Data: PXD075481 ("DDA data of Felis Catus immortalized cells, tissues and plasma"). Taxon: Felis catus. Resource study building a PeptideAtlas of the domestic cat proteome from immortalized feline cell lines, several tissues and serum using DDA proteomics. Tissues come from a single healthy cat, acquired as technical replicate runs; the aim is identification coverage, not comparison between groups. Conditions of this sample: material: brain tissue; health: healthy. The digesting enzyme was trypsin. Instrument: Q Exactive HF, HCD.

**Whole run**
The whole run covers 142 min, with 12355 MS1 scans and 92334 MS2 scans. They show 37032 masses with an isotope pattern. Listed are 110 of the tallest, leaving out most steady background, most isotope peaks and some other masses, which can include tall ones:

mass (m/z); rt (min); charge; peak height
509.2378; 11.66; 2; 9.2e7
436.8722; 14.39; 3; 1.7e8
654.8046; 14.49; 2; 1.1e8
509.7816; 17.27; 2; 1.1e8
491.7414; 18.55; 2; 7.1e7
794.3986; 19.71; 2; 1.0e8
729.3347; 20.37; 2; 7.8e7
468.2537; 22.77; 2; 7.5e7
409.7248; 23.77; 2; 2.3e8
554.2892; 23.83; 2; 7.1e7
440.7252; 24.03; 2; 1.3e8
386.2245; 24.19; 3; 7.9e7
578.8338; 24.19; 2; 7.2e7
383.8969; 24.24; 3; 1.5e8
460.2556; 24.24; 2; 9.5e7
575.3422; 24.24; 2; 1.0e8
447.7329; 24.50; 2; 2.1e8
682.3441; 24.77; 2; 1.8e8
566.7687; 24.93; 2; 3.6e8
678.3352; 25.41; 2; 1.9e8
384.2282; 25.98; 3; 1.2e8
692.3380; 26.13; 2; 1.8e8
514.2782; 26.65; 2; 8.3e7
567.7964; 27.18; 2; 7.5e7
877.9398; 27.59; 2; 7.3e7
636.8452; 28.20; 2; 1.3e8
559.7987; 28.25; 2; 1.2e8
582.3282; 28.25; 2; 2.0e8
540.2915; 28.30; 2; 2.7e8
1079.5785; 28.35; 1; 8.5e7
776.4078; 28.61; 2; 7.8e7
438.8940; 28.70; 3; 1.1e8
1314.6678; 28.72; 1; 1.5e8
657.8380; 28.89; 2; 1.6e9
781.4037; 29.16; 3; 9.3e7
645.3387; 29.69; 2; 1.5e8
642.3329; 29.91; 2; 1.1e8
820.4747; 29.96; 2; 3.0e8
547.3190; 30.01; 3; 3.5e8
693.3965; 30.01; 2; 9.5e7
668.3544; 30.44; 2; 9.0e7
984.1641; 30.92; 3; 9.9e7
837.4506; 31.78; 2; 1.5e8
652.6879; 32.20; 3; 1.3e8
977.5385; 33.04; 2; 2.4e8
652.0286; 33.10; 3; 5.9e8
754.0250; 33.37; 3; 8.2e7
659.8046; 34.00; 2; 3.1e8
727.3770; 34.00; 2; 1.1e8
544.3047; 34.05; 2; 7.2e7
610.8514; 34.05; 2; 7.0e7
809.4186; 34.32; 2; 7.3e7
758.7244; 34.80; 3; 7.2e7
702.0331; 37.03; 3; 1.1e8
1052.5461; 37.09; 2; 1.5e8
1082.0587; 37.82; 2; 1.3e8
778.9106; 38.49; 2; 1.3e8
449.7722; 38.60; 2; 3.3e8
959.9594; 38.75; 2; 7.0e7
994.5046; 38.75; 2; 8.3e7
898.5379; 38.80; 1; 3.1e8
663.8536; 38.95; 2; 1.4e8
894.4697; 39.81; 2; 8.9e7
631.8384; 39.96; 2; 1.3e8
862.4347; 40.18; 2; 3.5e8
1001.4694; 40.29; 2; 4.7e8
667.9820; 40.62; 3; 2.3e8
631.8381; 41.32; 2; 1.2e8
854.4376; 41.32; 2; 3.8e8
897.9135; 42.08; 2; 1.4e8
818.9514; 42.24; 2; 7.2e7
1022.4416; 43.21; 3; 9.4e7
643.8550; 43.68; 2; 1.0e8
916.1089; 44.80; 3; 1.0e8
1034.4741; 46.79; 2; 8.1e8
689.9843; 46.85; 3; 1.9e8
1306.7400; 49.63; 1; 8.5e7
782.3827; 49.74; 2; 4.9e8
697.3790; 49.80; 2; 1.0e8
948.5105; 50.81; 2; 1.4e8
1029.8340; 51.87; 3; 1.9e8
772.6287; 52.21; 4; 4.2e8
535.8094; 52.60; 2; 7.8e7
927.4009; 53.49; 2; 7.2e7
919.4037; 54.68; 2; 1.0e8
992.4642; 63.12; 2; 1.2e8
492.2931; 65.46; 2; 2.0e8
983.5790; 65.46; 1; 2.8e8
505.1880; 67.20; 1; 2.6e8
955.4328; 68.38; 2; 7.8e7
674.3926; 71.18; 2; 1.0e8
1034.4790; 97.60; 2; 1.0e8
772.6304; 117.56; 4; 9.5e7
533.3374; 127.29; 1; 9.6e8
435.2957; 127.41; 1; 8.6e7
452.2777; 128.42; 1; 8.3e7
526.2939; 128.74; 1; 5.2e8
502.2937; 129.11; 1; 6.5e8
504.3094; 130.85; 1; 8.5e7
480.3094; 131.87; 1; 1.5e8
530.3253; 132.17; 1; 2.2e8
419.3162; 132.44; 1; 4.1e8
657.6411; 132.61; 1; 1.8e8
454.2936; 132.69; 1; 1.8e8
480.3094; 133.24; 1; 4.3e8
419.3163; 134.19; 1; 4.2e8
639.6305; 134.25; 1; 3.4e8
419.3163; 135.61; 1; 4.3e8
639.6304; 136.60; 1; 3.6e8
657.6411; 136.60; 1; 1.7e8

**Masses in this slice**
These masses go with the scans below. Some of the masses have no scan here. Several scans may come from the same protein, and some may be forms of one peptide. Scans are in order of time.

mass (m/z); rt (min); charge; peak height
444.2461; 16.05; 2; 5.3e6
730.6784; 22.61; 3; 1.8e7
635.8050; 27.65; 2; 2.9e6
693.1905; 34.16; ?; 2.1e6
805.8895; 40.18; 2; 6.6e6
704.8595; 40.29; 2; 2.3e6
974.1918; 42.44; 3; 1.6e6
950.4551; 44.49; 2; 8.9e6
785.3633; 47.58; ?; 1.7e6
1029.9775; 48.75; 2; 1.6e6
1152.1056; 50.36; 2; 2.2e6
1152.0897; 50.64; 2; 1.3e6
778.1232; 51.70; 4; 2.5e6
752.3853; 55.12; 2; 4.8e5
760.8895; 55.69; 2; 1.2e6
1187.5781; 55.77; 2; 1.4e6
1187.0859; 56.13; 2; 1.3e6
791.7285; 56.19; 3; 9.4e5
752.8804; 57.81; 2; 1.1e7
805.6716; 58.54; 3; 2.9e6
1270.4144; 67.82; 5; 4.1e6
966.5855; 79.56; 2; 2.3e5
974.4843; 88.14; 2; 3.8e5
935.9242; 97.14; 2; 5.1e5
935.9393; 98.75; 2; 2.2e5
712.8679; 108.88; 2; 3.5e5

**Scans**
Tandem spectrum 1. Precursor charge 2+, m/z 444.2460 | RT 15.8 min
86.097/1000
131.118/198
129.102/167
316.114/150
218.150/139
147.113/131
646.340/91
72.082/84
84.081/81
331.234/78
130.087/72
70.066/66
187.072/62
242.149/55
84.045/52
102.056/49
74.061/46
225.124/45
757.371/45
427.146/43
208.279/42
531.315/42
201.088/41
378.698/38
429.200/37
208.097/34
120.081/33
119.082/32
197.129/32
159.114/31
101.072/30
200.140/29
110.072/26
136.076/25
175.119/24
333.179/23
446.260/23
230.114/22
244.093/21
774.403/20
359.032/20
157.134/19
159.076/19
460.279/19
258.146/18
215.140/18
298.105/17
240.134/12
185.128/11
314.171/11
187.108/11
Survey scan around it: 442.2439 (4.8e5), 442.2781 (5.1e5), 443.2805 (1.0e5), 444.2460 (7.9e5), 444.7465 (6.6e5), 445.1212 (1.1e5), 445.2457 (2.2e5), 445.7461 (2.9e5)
Ions assigned: 147.113: y1 +K, 218.150: y2 +A, 331.234: y3 +I, 460.279: y4 +E, 531.315: y5 +A, 646.340: y6 +D, 774.403: y7 +Q, 242.149: b2 +LQ, 129.102: y1-H2O, 130.087: y1-NH3, 200.140: y2-H2O, 757.371: y7-NH3, 378.698: y7-H2O^2, 225.124: b2-NH3, 157.134: IA-CO internal, 159.076: DA-CO internal, 185.128: IA internal, 187.072: DA internal, 201.088: AE internal, 244.093: QD internal, 298.105: DAE-H2O internal, 314.171: AEI internal, 316.114: DAE internal, 429.200: DAEI internal, 84.045: imm E-H2O, 84.081: imm K-NH3, 86.097: imm L/I, 101.072: imm Q, 102.056: imm E
Sequence: LQDAEIAK - almost certain, 99%
Source protein: Protein S100 (S100A6, A0ABI7WQN5)

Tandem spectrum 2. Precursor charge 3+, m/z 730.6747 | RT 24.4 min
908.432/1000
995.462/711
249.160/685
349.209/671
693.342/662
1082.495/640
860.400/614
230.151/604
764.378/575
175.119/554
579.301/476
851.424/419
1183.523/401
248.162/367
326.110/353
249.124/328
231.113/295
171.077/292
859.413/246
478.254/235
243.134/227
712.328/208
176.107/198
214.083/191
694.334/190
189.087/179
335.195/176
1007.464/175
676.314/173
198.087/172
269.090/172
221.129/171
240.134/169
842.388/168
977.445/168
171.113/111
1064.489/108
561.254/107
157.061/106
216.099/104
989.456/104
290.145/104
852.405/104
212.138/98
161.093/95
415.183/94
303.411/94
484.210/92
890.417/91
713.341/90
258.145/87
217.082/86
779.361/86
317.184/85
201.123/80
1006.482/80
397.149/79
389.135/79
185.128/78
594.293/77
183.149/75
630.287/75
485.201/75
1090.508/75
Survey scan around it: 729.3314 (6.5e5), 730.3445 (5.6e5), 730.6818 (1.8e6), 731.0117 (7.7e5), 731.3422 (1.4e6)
Ions assigned: -
Sequence: none found
Seems to contain ions of: TKSENGLEFTSSGSANTETTK, charge 3, m/z 730.35; its peaks: 230.151: b2, 248.162: y2, 317.184: b3, 349.209: y3, 478.254: y4, 579.301: y5, 693.342: y6, 764.378: y7, 859.413: b8, 908.432: y9, 995.462: y10, 1006.482: b9, 1082.495: y11

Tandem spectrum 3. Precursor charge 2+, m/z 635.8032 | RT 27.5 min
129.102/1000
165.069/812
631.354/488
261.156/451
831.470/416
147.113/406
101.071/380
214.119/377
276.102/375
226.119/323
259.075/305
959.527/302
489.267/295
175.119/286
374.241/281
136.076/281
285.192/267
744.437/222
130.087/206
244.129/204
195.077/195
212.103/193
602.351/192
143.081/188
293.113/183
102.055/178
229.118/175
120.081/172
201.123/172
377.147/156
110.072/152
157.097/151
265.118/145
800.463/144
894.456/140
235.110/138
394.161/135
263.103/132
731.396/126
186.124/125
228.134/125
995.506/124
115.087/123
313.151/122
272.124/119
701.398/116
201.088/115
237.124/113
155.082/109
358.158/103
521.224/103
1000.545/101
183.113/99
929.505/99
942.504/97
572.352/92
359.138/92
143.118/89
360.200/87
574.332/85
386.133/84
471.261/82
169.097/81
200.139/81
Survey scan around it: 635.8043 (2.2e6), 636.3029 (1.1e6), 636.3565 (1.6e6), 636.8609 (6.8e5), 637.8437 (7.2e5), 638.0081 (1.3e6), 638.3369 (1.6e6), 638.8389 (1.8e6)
Ions assigned: 147.113: y1 +K, 261.156: y2 +N, 374.241: y3 +L, 489.267: y4 +D, 602.351: y5 +I, 731.396: y6 +E, 894.456: y7 +Y, 995.506: y8 +T, 276.102: b2 +M[Oxidation]Q, 377.147: b3 +T, 129.102: y1-H2O, 130.087: y1-NH3, 244.129: y2-NH3, 471.261: y4-H2O, 212.103: b2-CH4SO, 259.075: b2-NH3, 313.151: b3-CH4SO, 359.138: b3-H2O, 358.158: EID internal, 394.161: TYE internal, 521.224: YEID internal, 101.071: imm Q, 102.055: imm E, 136.076: imm Y
Sequence: M[Oxidation]QTYEIDLNK - almost certain, 99%
Source protein: Succinate dehydrogenase [ubiquinone] iron-sulfur subunit, mitochondrial (SDHB, A0ABI7ZAK4)
Likely also present: VGGVQSLGGTGALR, charge 2, m/z 636.35; its peaks: 157.097: b2, 175.119: y1, 214.119: b3, 574.332: y6, 631.354: y7, 744.437: y8, 831.470: y9, 959.527: y10

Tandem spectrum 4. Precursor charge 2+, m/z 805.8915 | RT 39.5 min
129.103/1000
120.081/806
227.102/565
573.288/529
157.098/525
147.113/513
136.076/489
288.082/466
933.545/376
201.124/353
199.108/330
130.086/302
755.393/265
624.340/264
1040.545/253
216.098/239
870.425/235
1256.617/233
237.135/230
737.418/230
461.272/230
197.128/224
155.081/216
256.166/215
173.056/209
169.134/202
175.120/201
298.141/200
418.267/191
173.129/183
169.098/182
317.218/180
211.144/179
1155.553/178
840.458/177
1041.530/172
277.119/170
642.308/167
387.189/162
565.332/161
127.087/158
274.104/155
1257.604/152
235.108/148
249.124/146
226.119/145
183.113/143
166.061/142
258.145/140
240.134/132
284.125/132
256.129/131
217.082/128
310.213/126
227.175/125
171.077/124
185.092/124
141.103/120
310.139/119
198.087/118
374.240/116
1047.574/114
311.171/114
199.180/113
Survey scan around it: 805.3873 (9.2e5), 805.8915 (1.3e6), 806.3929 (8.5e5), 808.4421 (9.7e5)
Ions assigned: 147.113: y1 +K, 317.218: y3 +AV, 374.240: y4 +G, 461.272: y5 +S, 624.340: y6 +Y, 737.418: y7 +L, 933.545: y9 +PV, 1047.574: y10 +N, 173.056: b2 +DG, 288.082: b3 +D, 129.103: y1-H2O, 130.086: y1-NH3, 198.087: SGA-H2O internal, 216.098: SGA internal, 310.213: PVL internal, 311.171: NPV internal, 120.081: imm F, 136.076: imm Y
Sequence: DGDFENPVLYSGAVK - almost certain, 99%
Source protein: Endoplasmic reticulum resident protein 29 (ERP29, A0ABI8AEB0)

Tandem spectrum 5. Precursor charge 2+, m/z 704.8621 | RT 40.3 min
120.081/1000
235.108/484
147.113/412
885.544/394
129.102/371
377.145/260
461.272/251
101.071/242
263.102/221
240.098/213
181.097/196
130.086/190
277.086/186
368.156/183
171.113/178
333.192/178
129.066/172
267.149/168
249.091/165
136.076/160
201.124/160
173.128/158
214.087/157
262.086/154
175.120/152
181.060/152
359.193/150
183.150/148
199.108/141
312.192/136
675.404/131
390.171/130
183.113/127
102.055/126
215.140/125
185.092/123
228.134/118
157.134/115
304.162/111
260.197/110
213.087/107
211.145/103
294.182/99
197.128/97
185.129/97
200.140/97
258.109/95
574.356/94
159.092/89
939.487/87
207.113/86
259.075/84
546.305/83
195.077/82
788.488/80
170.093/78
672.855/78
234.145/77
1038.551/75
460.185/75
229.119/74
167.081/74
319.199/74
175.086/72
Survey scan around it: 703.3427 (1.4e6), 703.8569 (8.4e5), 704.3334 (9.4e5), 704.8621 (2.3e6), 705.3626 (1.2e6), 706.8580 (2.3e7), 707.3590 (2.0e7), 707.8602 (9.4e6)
Ions assigned: 147.113: y1 +K, 260.197: y2 +L, 461.272: y4 +SN, 574.356: y5 +I, 675.404: y6 +T, 788.488: y7 +L, 885.544: y8 +P, 263.102: b2 +DF, 377.145: b3 +N, 129.102: y1-H2O, 130.086: y1-NH3, 460.185: b4-CH4SO, 235.108: a2, 294.182: PLT-H2O internal, 312.192: PLT internal, 120.081: imm F
Sequence: DFNM[Oxidation]PLTISNLK - almost certain, 99%
Source protein: PDZ and LIM domain 5 (PDLIM5, A0ABI7XWW3)

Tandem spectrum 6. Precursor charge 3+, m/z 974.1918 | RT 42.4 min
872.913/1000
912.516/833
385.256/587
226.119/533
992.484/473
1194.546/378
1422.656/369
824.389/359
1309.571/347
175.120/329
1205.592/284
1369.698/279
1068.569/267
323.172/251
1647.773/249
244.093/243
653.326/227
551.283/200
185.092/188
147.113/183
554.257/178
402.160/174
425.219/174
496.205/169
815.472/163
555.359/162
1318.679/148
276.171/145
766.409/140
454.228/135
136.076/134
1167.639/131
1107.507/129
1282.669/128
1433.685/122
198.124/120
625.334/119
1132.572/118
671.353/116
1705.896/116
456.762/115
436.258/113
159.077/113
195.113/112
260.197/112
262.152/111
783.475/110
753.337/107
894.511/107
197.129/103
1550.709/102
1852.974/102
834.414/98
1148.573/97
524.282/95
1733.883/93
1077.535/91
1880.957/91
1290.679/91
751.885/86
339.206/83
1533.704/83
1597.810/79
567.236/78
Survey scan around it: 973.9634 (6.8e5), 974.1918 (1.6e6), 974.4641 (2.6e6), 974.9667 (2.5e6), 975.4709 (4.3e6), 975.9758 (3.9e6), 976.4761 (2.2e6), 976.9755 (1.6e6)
Ions assigned: 147.113: y1 +K, 260.197: y2 +I, 912.516: y9, 456.762: y9^2, 496.205: b5, 567.236: b6 +A, 824.389: b8 +TR, 1077.535: b11 +PGV, 1148.573: b12 +A, 1205.592: b13 +G, 1318.679: b14 +L, 1733.883: b19, 1880.957: b20 +F, 894.511: y9-H2O, 751.885: b16-H2O^2, 1290.679: a14, 1705.896: a19, 554.257: PPGSTN internal
Sequence: [Gln->pyro-Glu]-QESPAATRPGVAGLTTAAAFKPPGSTNVIK - highly likely, 90%
Source protein: PDZ and LIM domain 5 (PDLIM5, A0ABI7XWW3)
Likely also present: SAQDLSDVSM[Oxidation]DEVGIPLR, charge 2, m/z 974.47; its peaks: 159.077: b2, 175.120: y1, 385.256: y3, 402.160: b4, 555.359: y5, 783.475: y7, 1132.572: y10

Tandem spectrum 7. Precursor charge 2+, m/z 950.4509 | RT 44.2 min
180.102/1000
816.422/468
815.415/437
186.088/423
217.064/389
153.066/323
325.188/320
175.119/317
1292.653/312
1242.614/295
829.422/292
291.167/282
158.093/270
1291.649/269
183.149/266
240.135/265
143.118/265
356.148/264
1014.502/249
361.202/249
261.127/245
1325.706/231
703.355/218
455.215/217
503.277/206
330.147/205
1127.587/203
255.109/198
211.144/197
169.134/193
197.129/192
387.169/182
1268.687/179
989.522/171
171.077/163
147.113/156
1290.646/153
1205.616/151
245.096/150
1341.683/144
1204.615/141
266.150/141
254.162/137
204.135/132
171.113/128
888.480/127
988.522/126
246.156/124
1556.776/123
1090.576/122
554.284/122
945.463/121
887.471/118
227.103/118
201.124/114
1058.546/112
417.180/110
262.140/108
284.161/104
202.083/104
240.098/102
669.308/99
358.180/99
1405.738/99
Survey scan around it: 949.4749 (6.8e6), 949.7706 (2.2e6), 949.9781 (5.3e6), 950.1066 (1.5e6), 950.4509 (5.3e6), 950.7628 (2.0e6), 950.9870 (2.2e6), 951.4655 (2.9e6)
Ions assigned: 175.119: y1 +R, 361.202: y2 +W, 829.422: y6, 1014.502: y8 +GQ, 1127.587: y9 +L, 1242.614: y10 +D, 1341.683: y11 +V, 1556.776: y13 +NT, 197.129: b2 +VP, 158.093: y1-NH3, 169.134: a2
Sequence: VPM[Oxidation]NTVDLGQPIEEWR - highly likely, 90%
Source protein: Synaptotagmin (SYT2, A0ABI7Z839)

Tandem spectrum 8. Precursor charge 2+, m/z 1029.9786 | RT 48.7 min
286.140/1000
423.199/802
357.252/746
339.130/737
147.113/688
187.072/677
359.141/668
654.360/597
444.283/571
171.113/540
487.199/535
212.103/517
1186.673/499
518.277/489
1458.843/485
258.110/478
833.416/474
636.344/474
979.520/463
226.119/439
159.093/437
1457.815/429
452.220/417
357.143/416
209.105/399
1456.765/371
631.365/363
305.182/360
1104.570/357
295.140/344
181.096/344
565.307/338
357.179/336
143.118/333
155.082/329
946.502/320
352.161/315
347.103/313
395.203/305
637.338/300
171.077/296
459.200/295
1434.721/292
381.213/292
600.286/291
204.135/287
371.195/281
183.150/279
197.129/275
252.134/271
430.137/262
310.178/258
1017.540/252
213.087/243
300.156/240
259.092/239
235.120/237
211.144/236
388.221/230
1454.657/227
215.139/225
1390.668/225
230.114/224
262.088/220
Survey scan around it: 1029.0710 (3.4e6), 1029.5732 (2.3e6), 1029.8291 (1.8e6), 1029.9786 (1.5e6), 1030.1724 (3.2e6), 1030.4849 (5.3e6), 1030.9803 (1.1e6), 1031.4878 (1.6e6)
Ions assigned: 147.113: y1 +K, 204.135: y2 +G, 305.182: y3 +T, 452.220: y4 +M[Oxidation], 565.307: y5 +L, 636.344: y6 +A, 187.072: b2 +AD, 347.103: b3 +C[Carbamidomethyl], 388.221: y4-CH4SO, 1434.721: y14-CH4SO, 430.137: b4-H2O
Sequence: ADC[Carbamidomethyl]TITM[Oxidation]ADSDLLALM[Oxidation]TGK - highly likely, 90%
Source protein: Sterol carrier protein 2 (SCP2, A0ABI7ZBT2)
Likely also present: VADALTQAVAHM[Oxidation]DDLPTAM[Oxidation]SALSDLHAYK, charge 3, m/z 1029.81; its peaks: 171.113: b2, 286.140: b3, 310.178: y2, 357.179: b4, 381.213: y3, 518.277: y4, 833.416: y7, 946.502: y8, 1017.540: y9, 1104.570: y10, 1454.657: b14

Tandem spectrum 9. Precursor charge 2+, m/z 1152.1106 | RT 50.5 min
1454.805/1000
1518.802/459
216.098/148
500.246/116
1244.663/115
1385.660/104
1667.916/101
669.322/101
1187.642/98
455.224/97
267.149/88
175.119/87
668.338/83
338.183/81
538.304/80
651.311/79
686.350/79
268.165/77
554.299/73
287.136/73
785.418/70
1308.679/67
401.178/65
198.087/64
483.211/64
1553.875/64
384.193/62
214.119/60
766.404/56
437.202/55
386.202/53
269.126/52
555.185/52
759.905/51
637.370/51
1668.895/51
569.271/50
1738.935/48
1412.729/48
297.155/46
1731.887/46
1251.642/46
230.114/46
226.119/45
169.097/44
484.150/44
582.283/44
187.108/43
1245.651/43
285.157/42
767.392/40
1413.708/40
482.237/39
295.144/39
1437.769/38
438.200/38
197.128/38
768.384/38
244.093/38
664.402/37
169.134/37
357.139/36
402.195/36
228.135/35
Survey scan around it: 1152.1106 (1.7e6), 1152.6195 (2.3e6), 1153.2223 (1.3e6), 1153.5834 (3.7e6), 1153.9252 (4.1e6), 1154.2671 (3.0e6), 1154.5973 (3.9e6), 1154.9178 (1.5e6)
Ions assigned: 175.119: y1 +R, 338.183: y2 +Y, 538.304: y4 +TV, 637.370: y5 +V, 766.404: y6 +E, 1251.642: y10, 1308.679: y11 +G, 1518.802: y13 +PL, 759.905: y13^2, 187.108: b2 +VS, 686.350: b7, 785.418: b8 +V, 1187.642: y10-CH4SO, 1244.663: y11-CH4SO, 1454.805: y13-CH4SO, 1553.875: y14-CH4SO, 1667.916: y15-CH4SO, 169.097: b2-H2O, 268.165: b3-H2O, 554.299: b6-H2O, 668.338: b7-H2O, 669.322: b7-NH3, 768.384: b8-NH3, 269.126: NTA-H2O internal, 285.157: ANV internal, 287.136: NTA internal, 386.202: VNTA internal, 401.178: NTAN internal
Sequence: VSVNTANVPLGPQLM[Oxidation]EVTVYR - almost certain, 99%
Source protein: PKD domain-containing protein (GPNMB, A0ABI7XZD3)

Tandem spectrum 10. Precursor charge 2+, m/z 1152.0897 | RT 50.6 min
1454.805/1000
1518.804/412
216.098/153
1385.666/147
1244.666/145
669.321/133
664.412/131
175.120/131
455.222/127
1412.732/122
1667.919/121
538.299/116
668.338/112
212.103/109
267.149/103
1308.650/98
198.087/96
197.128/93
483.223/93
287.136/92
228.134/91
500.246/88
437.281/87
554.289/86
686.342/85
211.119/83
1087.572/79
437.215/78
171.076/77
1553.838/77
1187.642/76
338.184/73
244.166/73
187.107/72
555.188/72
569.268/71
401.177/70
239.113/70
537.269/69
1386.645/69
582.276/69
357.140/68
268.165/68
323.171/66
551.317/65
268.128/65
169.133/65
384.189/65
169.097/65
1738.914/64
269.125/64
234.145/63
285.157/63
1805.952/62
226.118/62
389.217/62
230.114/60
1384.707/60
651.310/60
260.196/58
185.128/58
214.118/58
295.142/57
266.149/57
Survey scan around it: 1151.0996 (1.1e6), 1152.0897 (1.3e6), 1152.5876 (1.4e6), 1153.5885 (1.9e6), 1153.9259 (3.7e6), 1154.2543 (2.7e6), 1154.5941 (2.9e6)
Same precursor as scan 9 and at about the same time. The peaks in common include that scan's b2, b7, y1, y2, y4, y11 and y13.
Ions assigned: 175.120: y1 +R, 338.184: y2 +Y, 538.299: y4 +TV, 1308.650: y11, 1518.804: y13 +PL, 187.107: b2 +VS, 686.342: b7, 1187.642: y10-CH4SO, 1244.666: y11-CH4SO, 1454.805: y13-CH4SO, 1667.919: y15-CH4SO, 169.097: b2-H2O, 268.165: b3-H2O, 554.289: b6-H2O, 668.338: b7-H2O, 669.321: b7-NH3, 269.125: NTA-H2O internal, 285.157: ANV internal, 287.136: NTA internal, 401.177: NTAN internal
Sequence: VSVNTANVPLGPQLM[Oxidation]EVTVYR - highly likely, 90%
Source protein: PKD domain-containing protein (GPNMB, A0ABI7XZD3)

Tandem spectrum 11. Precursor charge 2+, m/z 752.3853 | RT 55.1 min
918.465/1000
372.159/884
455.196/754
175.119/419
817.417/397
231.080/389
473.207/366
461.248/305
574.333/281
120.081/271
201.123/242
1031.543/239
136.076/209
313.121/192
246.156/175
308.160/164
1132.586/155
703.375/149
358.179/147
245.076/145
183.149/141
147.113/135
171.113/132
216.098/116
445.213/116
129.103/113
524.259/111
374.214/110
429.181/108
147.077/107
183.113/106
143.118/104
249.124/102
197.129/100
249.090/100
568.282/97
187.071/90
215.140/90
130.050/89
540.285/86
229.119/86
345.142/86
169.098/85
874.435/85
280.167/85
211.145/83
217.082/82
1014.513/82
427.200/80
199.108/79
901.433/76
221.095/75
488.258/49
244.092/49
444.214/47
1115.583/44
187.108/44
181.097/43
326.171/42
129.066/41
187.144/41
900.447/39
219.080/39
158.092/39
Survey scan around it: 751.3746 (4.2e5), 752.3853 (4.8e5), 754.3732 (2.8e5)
Ions assigned: 175.119: y1 +R, 246.156: y2 +A, 374.214: y3 +Q, 461.248: y4 +S, 574.333: y5 +L, 703.375: y6 +E, 817.417: y7 +N, 918.465: y8 +T, 1031.543: y9 +L, 1132.586: y10 +T, 372.159: b3 +[Gln->pyro-Glu]-QLM[Oxidation], 473.207: b4 +T, 158.092: y1-NH3, 900.447: y8-H2O, 901.433: y8-NH3, 1014.513: y9-NH3, 308.160: b3-CH4SO, 455.196: b4-H2O, 568.282: b5-H2O, 197.129: a2, 445.213: a4, 183.113: LS-H2O internal, 187.144: TL-CO internal, 201.123: LS internal, 215.140: TL internal, 216.098: TN internal, 221.095: M[Oxidation]T-CO internal, 231.080: M[Oxidation]T-H2O internal, 244.092: NE internal, 249.090: M[Oxidation]T internal, 345.142: TNE internal
Sequence: [Gln->pyro-Glu]-QLM[Oxidation]TLTNELSQAR - almost certain, 99%
Source protein: FERM domain-containing protein (EZR, A0ABI7YAT5)

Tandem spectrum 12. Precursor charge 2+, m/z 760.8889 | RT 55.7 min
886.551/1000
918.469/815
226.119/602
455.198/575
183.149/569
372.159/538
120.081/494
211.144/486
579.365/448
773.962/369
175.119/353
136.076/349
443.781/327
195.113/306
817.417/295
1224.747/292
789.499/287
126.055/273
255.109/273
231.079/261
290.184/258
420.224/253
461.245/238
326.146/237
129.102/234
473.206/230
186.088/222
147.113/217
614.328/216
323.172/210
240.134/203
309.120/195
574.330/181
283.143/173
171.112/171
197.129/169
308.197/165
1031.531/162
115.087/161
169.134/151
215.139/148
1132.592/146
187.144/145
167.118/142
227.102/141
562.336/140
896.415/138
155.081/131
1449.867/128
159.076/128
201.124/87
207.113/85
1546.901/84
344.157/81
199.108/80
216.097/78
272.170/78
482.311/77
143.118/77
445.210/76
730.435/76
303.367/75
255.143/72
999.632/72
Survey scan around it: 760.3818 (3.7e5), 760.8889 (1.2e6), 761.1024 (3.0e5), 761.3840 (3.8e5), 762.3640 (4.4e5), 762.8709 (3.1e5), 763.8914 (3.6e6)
Against scan 11, the neutral mass is about 17.01 Da heavier. Recurring here: that scan's y1, y4, y5, y7, y8, y9 and y10.
Ions assigned: 175.119: y1 +R, 461.245: y4 +SQA, 574.330: y5 +L, 817.417: y7 +NE, 918.469: y8 +T, 1031.531: y9 +L, 1132.592: y10 +T, 372.159: b3-NH3, 473.206: b4-NH3
Sequence: QLM[Oxidation]TLTNELSQAR - almost certain, 99%
Source protein: FERM domain-containing protein (EZR, A0ABI7YAT5)

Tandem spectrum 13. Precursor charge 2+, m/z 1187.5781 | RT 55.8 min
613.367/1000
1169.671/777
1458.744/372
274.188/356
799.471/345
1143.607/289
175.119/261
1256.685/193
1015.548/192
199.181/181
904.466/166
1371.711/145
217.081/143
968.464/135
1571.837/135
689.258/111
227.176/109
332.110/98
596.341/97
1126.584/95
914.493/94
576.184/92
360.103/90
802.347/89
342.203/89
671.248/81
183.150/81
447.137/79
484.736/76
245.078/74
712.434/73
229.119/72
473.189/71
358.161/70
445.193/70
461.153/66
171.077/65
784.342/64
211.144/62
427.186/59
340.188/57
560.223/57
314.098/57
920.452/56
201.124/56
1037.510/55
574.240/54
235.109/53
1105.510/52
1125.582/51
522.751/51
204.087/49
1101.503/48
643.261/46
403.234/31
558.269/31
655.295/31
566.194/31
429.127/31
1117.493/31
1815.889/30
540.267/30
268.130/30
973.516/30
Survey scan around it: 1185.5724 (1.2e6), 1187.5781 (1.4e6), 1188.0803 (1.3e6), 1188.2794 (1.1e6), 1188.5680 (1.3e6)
Ions assigned: 175.119: y1 +R, 274.188: y2 +V, 403.234: y3 +E, 613.367: y5 +PL, 712.434: y6 +V, 799.471: y7 +S, 914.493: y8 +D, 1015.548: y9 +T, 1143.607: y10 +Q, 1256.685: y11 +I, 1371.711: y12 +D, 1458.744: y13 +S, 1571.837: y14 +L, 1815.889: y16 +DE, 227.176: b2 +LL, 342.203: b3 +D, 802.347: b7, 1117.493: b10 +LSD, 596.341: y5-NH3, 1125.582: y10-H2O, 1126.584: y10-NH3, 540.267: b5-H2O, 655.295: b6-H2O, 784.342: b7-H2O, 199.181: a2, 183.150: PL-CO internal, 201.124: LS internal, 211.144: PL internal, 217.081: DT internal, 229.119: LD internal, 245.078: DE internal, 314.098: DTD-H2O internal, 332.110: DTD internal, 340.188: PLE internal, 358.161: DEL internal, 360.103: DDE internal, 445.193: LDTD internal, 447.137: DTDD internal, 461.153: TDDE internal, 473.189: DDEL internal
Sequence: LLDTDDELSDIQTDSVPLEVR selected as M+1 - almost certain, 99%
Source protein: Phosphodiesterase (PDE1A, A0ABI7ZAR6)

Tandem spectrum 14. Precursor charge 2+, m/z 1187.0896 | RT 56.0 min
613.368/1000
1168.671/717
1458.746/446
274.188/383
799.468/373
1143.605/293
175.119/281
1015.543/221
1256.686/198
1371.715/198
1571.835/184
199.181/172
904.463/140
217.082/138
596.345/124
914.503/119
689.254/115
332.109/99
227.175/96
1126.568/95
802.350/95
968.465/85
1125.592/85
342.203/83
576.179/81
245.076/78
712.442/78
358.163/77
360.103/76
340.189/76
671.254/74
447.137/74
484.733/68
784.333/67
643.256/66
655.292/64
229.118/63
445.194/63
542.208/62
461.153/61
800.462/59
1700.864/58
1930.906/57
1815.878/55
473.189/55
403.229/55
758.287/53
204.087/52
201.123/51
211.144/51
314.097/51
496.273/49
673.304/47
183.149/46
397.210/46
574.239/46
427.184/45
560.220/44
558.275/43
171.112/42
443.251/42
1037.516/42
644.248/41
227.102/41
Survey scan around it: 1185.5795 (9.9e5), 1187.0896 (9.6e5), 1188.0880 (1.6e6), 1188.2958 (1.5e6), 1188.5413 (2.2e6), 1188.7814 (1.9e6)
Ions assigned: 175.119: y1 +R, 274.188: y2 +V, 403.229: y3 +E, 613.368: y5 +PL, 712.442: y6 +V, 799.468: y7 +S, 914.503: y8 +D, 1015.543: y9 +T, 1143.605: y10 +Q, 1256.686: y11 +I, 1371.715: y12 +D, 1458.746: y13 +S, 1571.835: y14 +L, 1700.864: y15 +E, 1815.878: y16 +D, 1930.906: y17 +D, 227.175: b2 +LL, 342.203: b3 +D, 443.251: b4 +T, 558.275: b5 +D, 673.304: b6 +D, 802.350: b7 +E, 596.345: y5-NH3, 1125.592: y10-H2O, 1126.568: y10-NH3, 655.292: b6-H2O, 784.333: b7-H2O, 199.181: a2, 183.149: PL-CO internal, 201.123: LS internal, 211.144: PL internal, 217.082: DT internal, 229.118: LD internal, 245.076: DE internal, 314.097: DTD-H2O internal, 332.109: DTD internal, 340.189: PLE internal, 358.163: DEL internal, 360.103: DDE internal, 445.194: LDTD internal, 447.137: DTDD internal, 461.153: TDDE internal, 473.189: DDEL internal
Sequence: LLDTDDELSDIQTDSVPLEVR - almost certain, 99%
Source protein: Phosphodiesterase (PDE1A, A0ABI7ZAR6)

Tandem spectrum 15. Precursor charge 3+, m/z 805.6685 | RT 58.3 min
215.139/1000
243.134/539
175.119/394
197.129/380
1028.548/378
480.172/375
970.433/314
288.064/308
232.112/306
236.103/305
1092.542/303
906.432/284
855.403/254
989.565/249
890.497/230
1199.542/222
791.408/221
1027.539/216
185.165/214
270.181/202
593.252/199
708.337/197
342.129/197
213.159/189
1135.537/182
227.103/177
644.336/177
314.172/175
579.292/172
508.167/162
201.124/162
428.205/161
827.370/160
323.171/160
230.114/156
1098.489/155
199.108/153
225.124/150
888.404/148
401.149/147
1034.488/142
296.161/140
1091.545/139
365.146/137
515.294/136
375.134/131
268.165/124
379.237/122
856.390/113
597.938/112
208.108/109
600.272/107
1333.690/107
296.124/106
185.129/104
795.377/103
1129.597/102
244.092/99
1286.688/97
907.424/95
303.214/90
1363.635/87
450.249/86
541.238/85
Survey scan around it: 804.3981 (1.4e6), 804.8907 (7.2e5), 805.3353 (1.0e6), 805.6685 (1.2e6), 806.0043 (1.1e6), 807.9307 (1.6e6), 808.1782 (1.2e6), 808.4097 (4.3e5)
Ions assigned: -
Sequence: unknown

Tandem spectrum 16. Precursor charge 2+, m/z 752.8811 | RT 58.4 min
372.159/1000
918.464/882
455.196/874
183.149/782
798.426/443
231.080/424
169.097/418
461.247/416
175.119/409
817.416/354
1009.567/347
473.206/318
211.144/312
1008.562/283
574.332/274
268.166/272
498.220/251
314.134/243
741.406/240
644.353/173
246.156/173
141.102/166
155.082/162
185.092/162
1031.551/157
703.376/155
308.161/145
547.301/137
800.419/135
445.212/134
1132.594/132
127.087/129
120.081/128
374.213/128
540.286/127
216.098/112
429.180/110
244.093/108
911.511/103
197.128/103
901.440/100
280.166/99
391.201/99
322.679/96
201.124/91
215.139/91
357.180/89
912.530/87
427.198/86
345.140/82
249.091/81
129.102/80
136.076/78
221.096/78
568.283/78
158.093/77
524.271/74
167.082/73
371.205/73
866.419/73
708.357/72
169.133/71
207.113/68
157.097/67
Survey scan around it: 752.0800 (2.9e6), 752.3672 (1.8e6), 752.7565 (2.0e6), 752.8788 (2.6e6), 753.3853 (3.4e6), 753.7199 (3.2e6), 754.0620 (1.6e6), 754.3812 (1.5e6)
Against scan 12, the neutral mass is about 16.02 Da lighter. The peaks in common include scan 12's y1, y4, y5, y7, y8, y9 and y10.
Ions assigned: 175.119: y1 +R, 246.156: y2 +A, 374.213: y3 +Q, 461.247: y4 +S, 574.332: y5 +L, 703.376: y6 +E, 817.416: y7 +N, 918.464: y8 +T, 1031.551: y9 +L, 1132.594: y10 +T, 158.093: y1-NH3, 901.440: y8-NH3, 345.140: TNE internal, 357.180: NEL internal
Sequence: QLMTLTNELSQAR - highly likely, 90%
Source protein: FERM domain-containing protein (EZR, A0ABI7YAT5)
Likely also present: ASPSPTDPIIPAVPIGPPPAGFR, charge 3, m/z 752.09; its peaks: 547.301: y5, 644.353: y6, 741.406: y7, 798.426: y8, 911.511: y9, 1008.562: y10

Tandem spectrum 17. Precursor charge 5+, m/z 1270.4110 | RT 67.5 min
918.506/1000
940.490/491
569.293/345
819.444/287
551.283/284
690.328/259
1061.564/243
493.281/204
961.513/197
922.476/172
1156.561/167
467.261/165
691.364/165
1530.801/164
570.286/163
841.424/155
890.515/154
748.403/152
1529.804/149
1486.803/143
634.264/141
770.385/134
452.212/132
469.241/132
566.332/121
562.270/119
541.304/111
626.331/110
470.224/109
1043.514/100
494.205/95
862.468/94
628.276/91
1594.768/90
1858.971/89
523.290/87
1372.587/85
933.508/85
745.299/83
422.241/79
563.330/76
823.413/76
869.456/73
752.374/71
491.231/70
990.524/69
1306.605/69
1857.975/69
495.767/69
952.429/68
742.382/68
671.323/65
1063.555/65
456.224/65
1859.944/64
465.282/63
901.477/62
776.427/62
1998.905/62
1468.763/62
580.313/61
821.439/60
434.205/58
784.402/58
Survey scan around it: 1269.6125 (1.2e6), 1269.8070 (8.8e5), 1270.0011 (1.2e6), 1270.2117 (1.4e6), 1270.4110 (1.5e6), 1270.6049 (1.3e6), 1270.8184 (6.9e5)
Ions assigned: -
Sequence: no peptide assigned

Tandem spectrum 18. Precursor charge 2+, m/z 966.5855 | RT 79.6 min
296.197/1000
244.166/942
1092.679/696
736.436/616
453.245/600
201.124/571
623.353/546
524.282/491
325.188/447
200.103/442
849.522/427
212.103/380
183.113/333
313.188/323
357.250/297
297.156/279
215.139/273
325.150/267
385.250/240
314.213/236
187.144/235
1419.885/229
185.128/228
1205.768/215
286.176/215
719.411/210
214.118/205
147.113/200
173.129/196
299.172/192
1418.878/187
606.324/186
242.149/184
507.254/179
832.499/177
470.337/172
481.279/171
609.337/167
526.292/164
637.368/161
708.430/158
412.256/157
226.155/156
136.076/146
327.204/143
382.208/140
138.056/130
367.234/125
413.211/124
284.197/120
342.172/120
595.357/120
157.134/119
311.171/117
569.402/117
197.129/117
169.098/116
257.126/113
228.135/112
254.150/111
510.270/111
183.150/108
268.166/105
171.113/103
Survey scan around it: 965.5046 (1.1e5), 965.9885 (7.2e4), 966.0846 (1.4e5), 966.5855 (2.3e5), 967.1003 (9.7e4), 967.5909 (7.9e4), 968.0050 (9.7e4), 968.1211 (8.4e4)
Ions assigned: -
Sequence: no reliable match
Seems to contain ions of: VTIAQGGVLPNIQAVLLPK, charge 2, m/z 966.08; its peaks: 147.113: y1, 201.124: b2, 244.166: y2, 357.250: y3, 470.337: y4, 569.402: y5, 1092.679: y10, 1205.768: y11, 1418.878: y14

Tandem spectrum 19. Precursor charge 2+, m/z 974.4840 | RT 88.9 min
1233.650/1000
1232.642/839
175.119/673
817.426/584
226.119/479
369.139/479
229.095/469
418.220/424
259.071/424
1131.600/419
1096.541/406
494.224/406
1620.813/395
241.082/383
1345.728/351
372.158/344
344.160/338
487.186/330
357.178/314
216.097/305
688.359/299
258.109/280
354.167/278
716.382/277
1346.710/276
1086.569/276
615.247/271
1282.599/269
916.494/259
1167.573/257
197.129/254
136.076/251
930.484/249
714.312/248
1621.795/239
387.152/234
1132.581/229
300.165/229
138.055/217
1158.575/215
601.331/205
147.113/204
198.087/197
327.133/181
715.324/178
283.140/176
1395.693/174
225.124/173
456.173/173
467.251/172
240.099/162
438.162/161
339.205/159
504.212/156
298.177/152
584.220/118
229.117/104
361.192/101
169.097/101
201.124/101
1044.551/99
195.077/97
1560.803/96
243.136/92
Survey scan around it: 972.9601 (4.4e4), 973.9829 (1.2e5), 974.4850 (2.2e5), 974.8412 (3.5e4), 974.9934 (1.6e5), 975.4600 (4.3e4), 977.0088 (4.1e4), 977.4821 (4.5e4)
Ions assigned: 175.119: y1 +R, 361.192: y2 +W, 418.220: y3 +G, 716.382: y6 +GQI, 817.426: y7 +T, 916.494: y8 +V, 1044.551: y9 +Q, 1131.600: y10 +S, 1232.642: y11 +T, 1345.728: y12 +I, 1560.803: y14 +SQ, 387.152: b3 +EEQ, 715.324: b6 +SQI, 241.082: b2-H2O, 369.139: b3-H2O, 456.173: b4-H2O, 584.220: b5-H2O, 1233.650: y11+i
Sequence: EEQSQITSQVTGQIGWR selected as M+1 - highly likely, 90%
Source protein: AP-2 complex subunit mu (AP2M1, A0ABI7Z592)

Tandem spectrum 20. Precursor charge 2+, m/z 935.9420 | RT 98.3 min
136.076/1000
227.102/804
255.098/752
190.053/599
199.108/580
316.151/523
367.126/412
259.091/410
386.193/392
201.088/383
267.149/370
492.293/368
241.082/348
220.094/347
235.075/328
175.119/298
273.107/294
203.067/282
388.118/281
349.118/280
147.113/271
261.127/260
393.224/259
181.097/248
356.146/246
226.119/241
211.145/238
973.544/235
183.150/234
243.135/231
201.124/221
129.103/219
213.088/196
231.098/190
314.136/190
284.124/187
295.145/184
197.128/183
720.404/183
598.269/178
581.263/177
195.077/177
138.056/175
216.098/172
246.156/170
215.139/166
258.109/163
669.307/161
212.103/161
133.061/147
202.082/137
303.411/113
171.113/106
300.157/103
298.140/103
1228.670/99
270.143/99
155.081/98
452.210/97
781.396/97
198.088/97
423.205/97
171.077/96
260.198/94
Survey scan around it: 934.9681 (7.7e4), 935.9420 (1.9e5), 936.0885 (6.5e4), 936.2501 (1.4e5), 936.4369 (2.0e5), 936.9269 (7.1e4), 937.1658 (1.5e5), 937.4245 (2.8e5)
Ions assigned: 175.119: y1 +R, 246.156: y2 +A, 393.224: y3 +F, 492.293: y4 +V, 720.404: y6 +ID, 273.107: b2 +[Acetyl]-TE, 386.193: b3 +L, 973.544: y9-CH4SO, 255.098: b2-H2O, 598.269: b5-H2O, 669.307: b6-H2O
Sequence: [Acetyl]-TELETAM[Oxidation]GM[Oxidation]IIDVFAR - highly likely, 90%
Source protein: EF-hand domain-containing protein (S100P, A0ABI7YZV3)

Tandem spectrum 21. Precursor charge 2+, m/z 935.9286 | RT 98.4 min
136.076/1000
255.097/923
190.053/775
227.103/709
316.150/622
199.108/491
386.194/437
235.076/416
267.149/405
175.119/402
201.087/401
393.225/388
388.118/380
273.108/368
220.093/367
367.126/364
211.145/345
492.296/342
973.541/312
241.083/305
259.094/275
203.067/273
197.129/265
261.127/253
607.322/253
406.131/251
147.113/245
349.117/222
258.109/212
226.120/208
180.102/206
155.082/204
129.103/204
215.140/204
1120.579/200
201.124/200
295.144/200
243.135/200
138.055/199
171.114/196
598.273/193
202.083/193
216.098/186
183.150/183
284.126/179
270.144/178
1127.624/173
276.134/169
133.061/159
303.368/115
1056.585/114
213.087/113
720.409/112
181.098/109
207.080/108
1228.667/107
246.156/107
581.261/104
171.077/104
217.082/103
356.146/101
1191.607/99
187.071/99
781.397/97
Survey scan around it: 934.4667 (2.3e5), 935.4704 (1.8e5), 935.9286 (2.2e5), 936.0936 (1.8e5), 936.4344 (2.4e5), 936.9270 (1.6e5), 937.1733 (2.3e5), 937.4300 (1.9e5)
The same precursor as scan 20 and at about the same time. Recurring here: that scan's b2, b3, y1, y2, y3, y4 and y6.
Ions assigned: 175.119: y1 +R, 246.156: y2 +A, 393.225: y3 +F, 492.296: y4 +V, 607.322: y5 +D, 720.409: y6 +I, 273.108: b2 +[Acetyl]-TE, 386.194: b3 +L, 1120.579: y10-CH4SO, 255.097: b2-H2O, 598.273: b5-H2O
Sequence: [Acetyl]-TELETAM[Oxidation]GM[Oxidation]IIDVFAR - highly likely, 90%
Source protein: EF-hand domain-containing protein (S100P, A0ABI7YZV3)

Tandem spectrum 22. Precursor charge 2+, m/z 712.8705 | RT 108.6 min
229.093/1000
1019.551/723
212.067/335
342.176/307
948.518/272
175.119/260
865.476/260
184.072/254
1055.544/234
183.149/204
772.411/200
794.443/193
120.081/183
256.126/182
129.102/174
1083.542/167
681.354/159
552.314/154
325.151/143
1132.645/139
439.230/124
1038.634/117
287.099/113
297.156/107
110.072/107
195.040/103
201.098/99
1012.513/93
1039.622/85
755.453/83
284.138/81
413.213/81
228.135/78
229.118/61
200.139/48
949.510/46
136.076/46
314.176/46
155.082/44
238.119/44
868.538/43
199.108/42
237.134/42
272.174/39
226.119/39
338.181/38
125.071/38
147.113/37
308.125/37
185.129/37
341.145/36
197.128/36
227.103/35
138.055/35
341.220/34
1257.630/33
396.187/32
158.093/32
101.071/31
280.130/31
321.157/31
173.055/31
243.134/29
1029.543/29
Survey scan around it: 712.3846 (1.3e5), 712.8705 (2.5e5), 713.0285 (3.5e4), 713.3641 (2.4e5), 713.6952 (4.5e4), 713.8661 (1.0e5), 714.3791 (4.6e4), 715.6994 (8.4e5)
Ions assigned: 175.119: y1 +R, 338.181: y2 +Y, 439.230: y3 +T, 552.314: y4 +L, 681.354: y5 +E, 794.443: y6 +L, 865.476: y7 +A, 1012.513: y8 +M[Oxidation], 1083.542: y9 +A, 229.093: b2 +NN, 342.176: b3 +I, 413.213: b4 +A, 158.093: y1-NH3, 321.157: y2-NH3, 948.518: y8-CH4SO, 1019.551: y9-CH4SO, 212.067: b2-NH3, 325.151: b3-NH3, 396.187: b4-NH3, 201.098: a2, 185.129: IA internal, 200.139: NI-CO internal, 228.135: NI internal, 243.134: LE internal, 136.076: imm Y
Sequence: NNIAM[Oxidation]ALELTYR - almost certain, 99%
Source protein: ATP synthase subunit b (ATP5PB, A0ABI7Z181)

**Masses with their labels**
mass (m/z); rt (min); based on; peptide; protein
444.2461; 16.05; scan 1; LQDAEIAK; S100A6
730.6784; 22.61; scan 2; not assigned; -
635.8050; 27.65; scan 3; M[Oxidation]QTYEIDLNK; SDHB
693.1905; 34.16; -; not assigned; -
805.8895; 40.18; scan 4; DGDFENPVLYSGAVK; ERP29
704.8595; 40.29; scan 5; DFNM[Oxidation]PLTISNLK; PDLIM5
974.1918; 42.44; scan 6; [Gln->pyro-Glu]-QESPAATRPGVAGLTTAAAFKPPGSTNVIK; PDLIM5
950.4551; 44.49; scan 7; VPM[Oxidation]NTVDLGQPIEEWR; SYT2
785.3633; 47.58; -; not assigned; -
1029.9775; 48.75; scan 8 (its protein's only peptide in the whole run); ADC[Carbamidomethyl]TITM[Oxidation]ADSDLLALM[Oxidation]TGK; SCP2 (rests on one peptide)
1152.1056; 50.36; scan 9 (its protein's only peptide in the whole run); VSVNTANVPLGPQLM[Oxidation]EVTVYR; GPNMB (rests on one peptide)
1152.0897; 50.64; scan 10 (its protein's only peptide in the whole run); VSVNTANVPLGPQLM[Oxidation]EVTVYR; GPNMB (rests on one peptide)
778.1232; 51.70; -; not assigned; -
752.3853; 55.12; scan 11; [Gln->pyro-Glu]-QLM[Oxidation]TLTNELSQAR; EZR
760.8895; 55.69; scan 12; QLM[Oxidation]TLTNELSQAR; EZR
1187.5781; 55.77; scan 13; LLDTDDELSDIQTDSVPLEVR selected as M+1; PDE1A
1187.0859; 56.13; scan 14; LLDTDDELSDIQTDSVPLEVR; PDE1A
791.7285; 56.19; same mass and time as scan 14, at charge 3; LLDTDDELSDIQTDSVPLEVR; PDE1A
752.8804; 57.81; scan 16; QLMTLTNELSQAR; EZR
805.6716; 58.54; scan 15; not assigned; -
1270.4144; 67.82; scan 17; not assigned; -
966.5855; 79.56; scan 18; not assigned; -
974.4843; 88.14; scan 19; EEQSQITSQVTGQIGWR selected as M+1; AP2M1
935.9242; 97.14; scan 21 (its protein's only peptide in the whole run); [Acetyl]-TELETAM[Oxidation]GM[Oxidation]IIDVFAR; S100P (rests on one peptide)
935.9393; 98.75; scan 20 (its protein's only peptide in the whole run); [Acetyl]-TELETAM[Oxidation]GM[Oxidation]IIDVFAR; S100P (rests on one peptide)
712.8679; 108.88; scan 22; NNIAM[Oxidation]ALELTYR; ATP5PB

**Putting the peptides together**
- Scans 5 and 6: 2 peptides of PDZ and LIM domain 5 (PDLIM5, A0ABI7XWW3). These scans cover residues 23-34 and 420-449 of its 686 residues.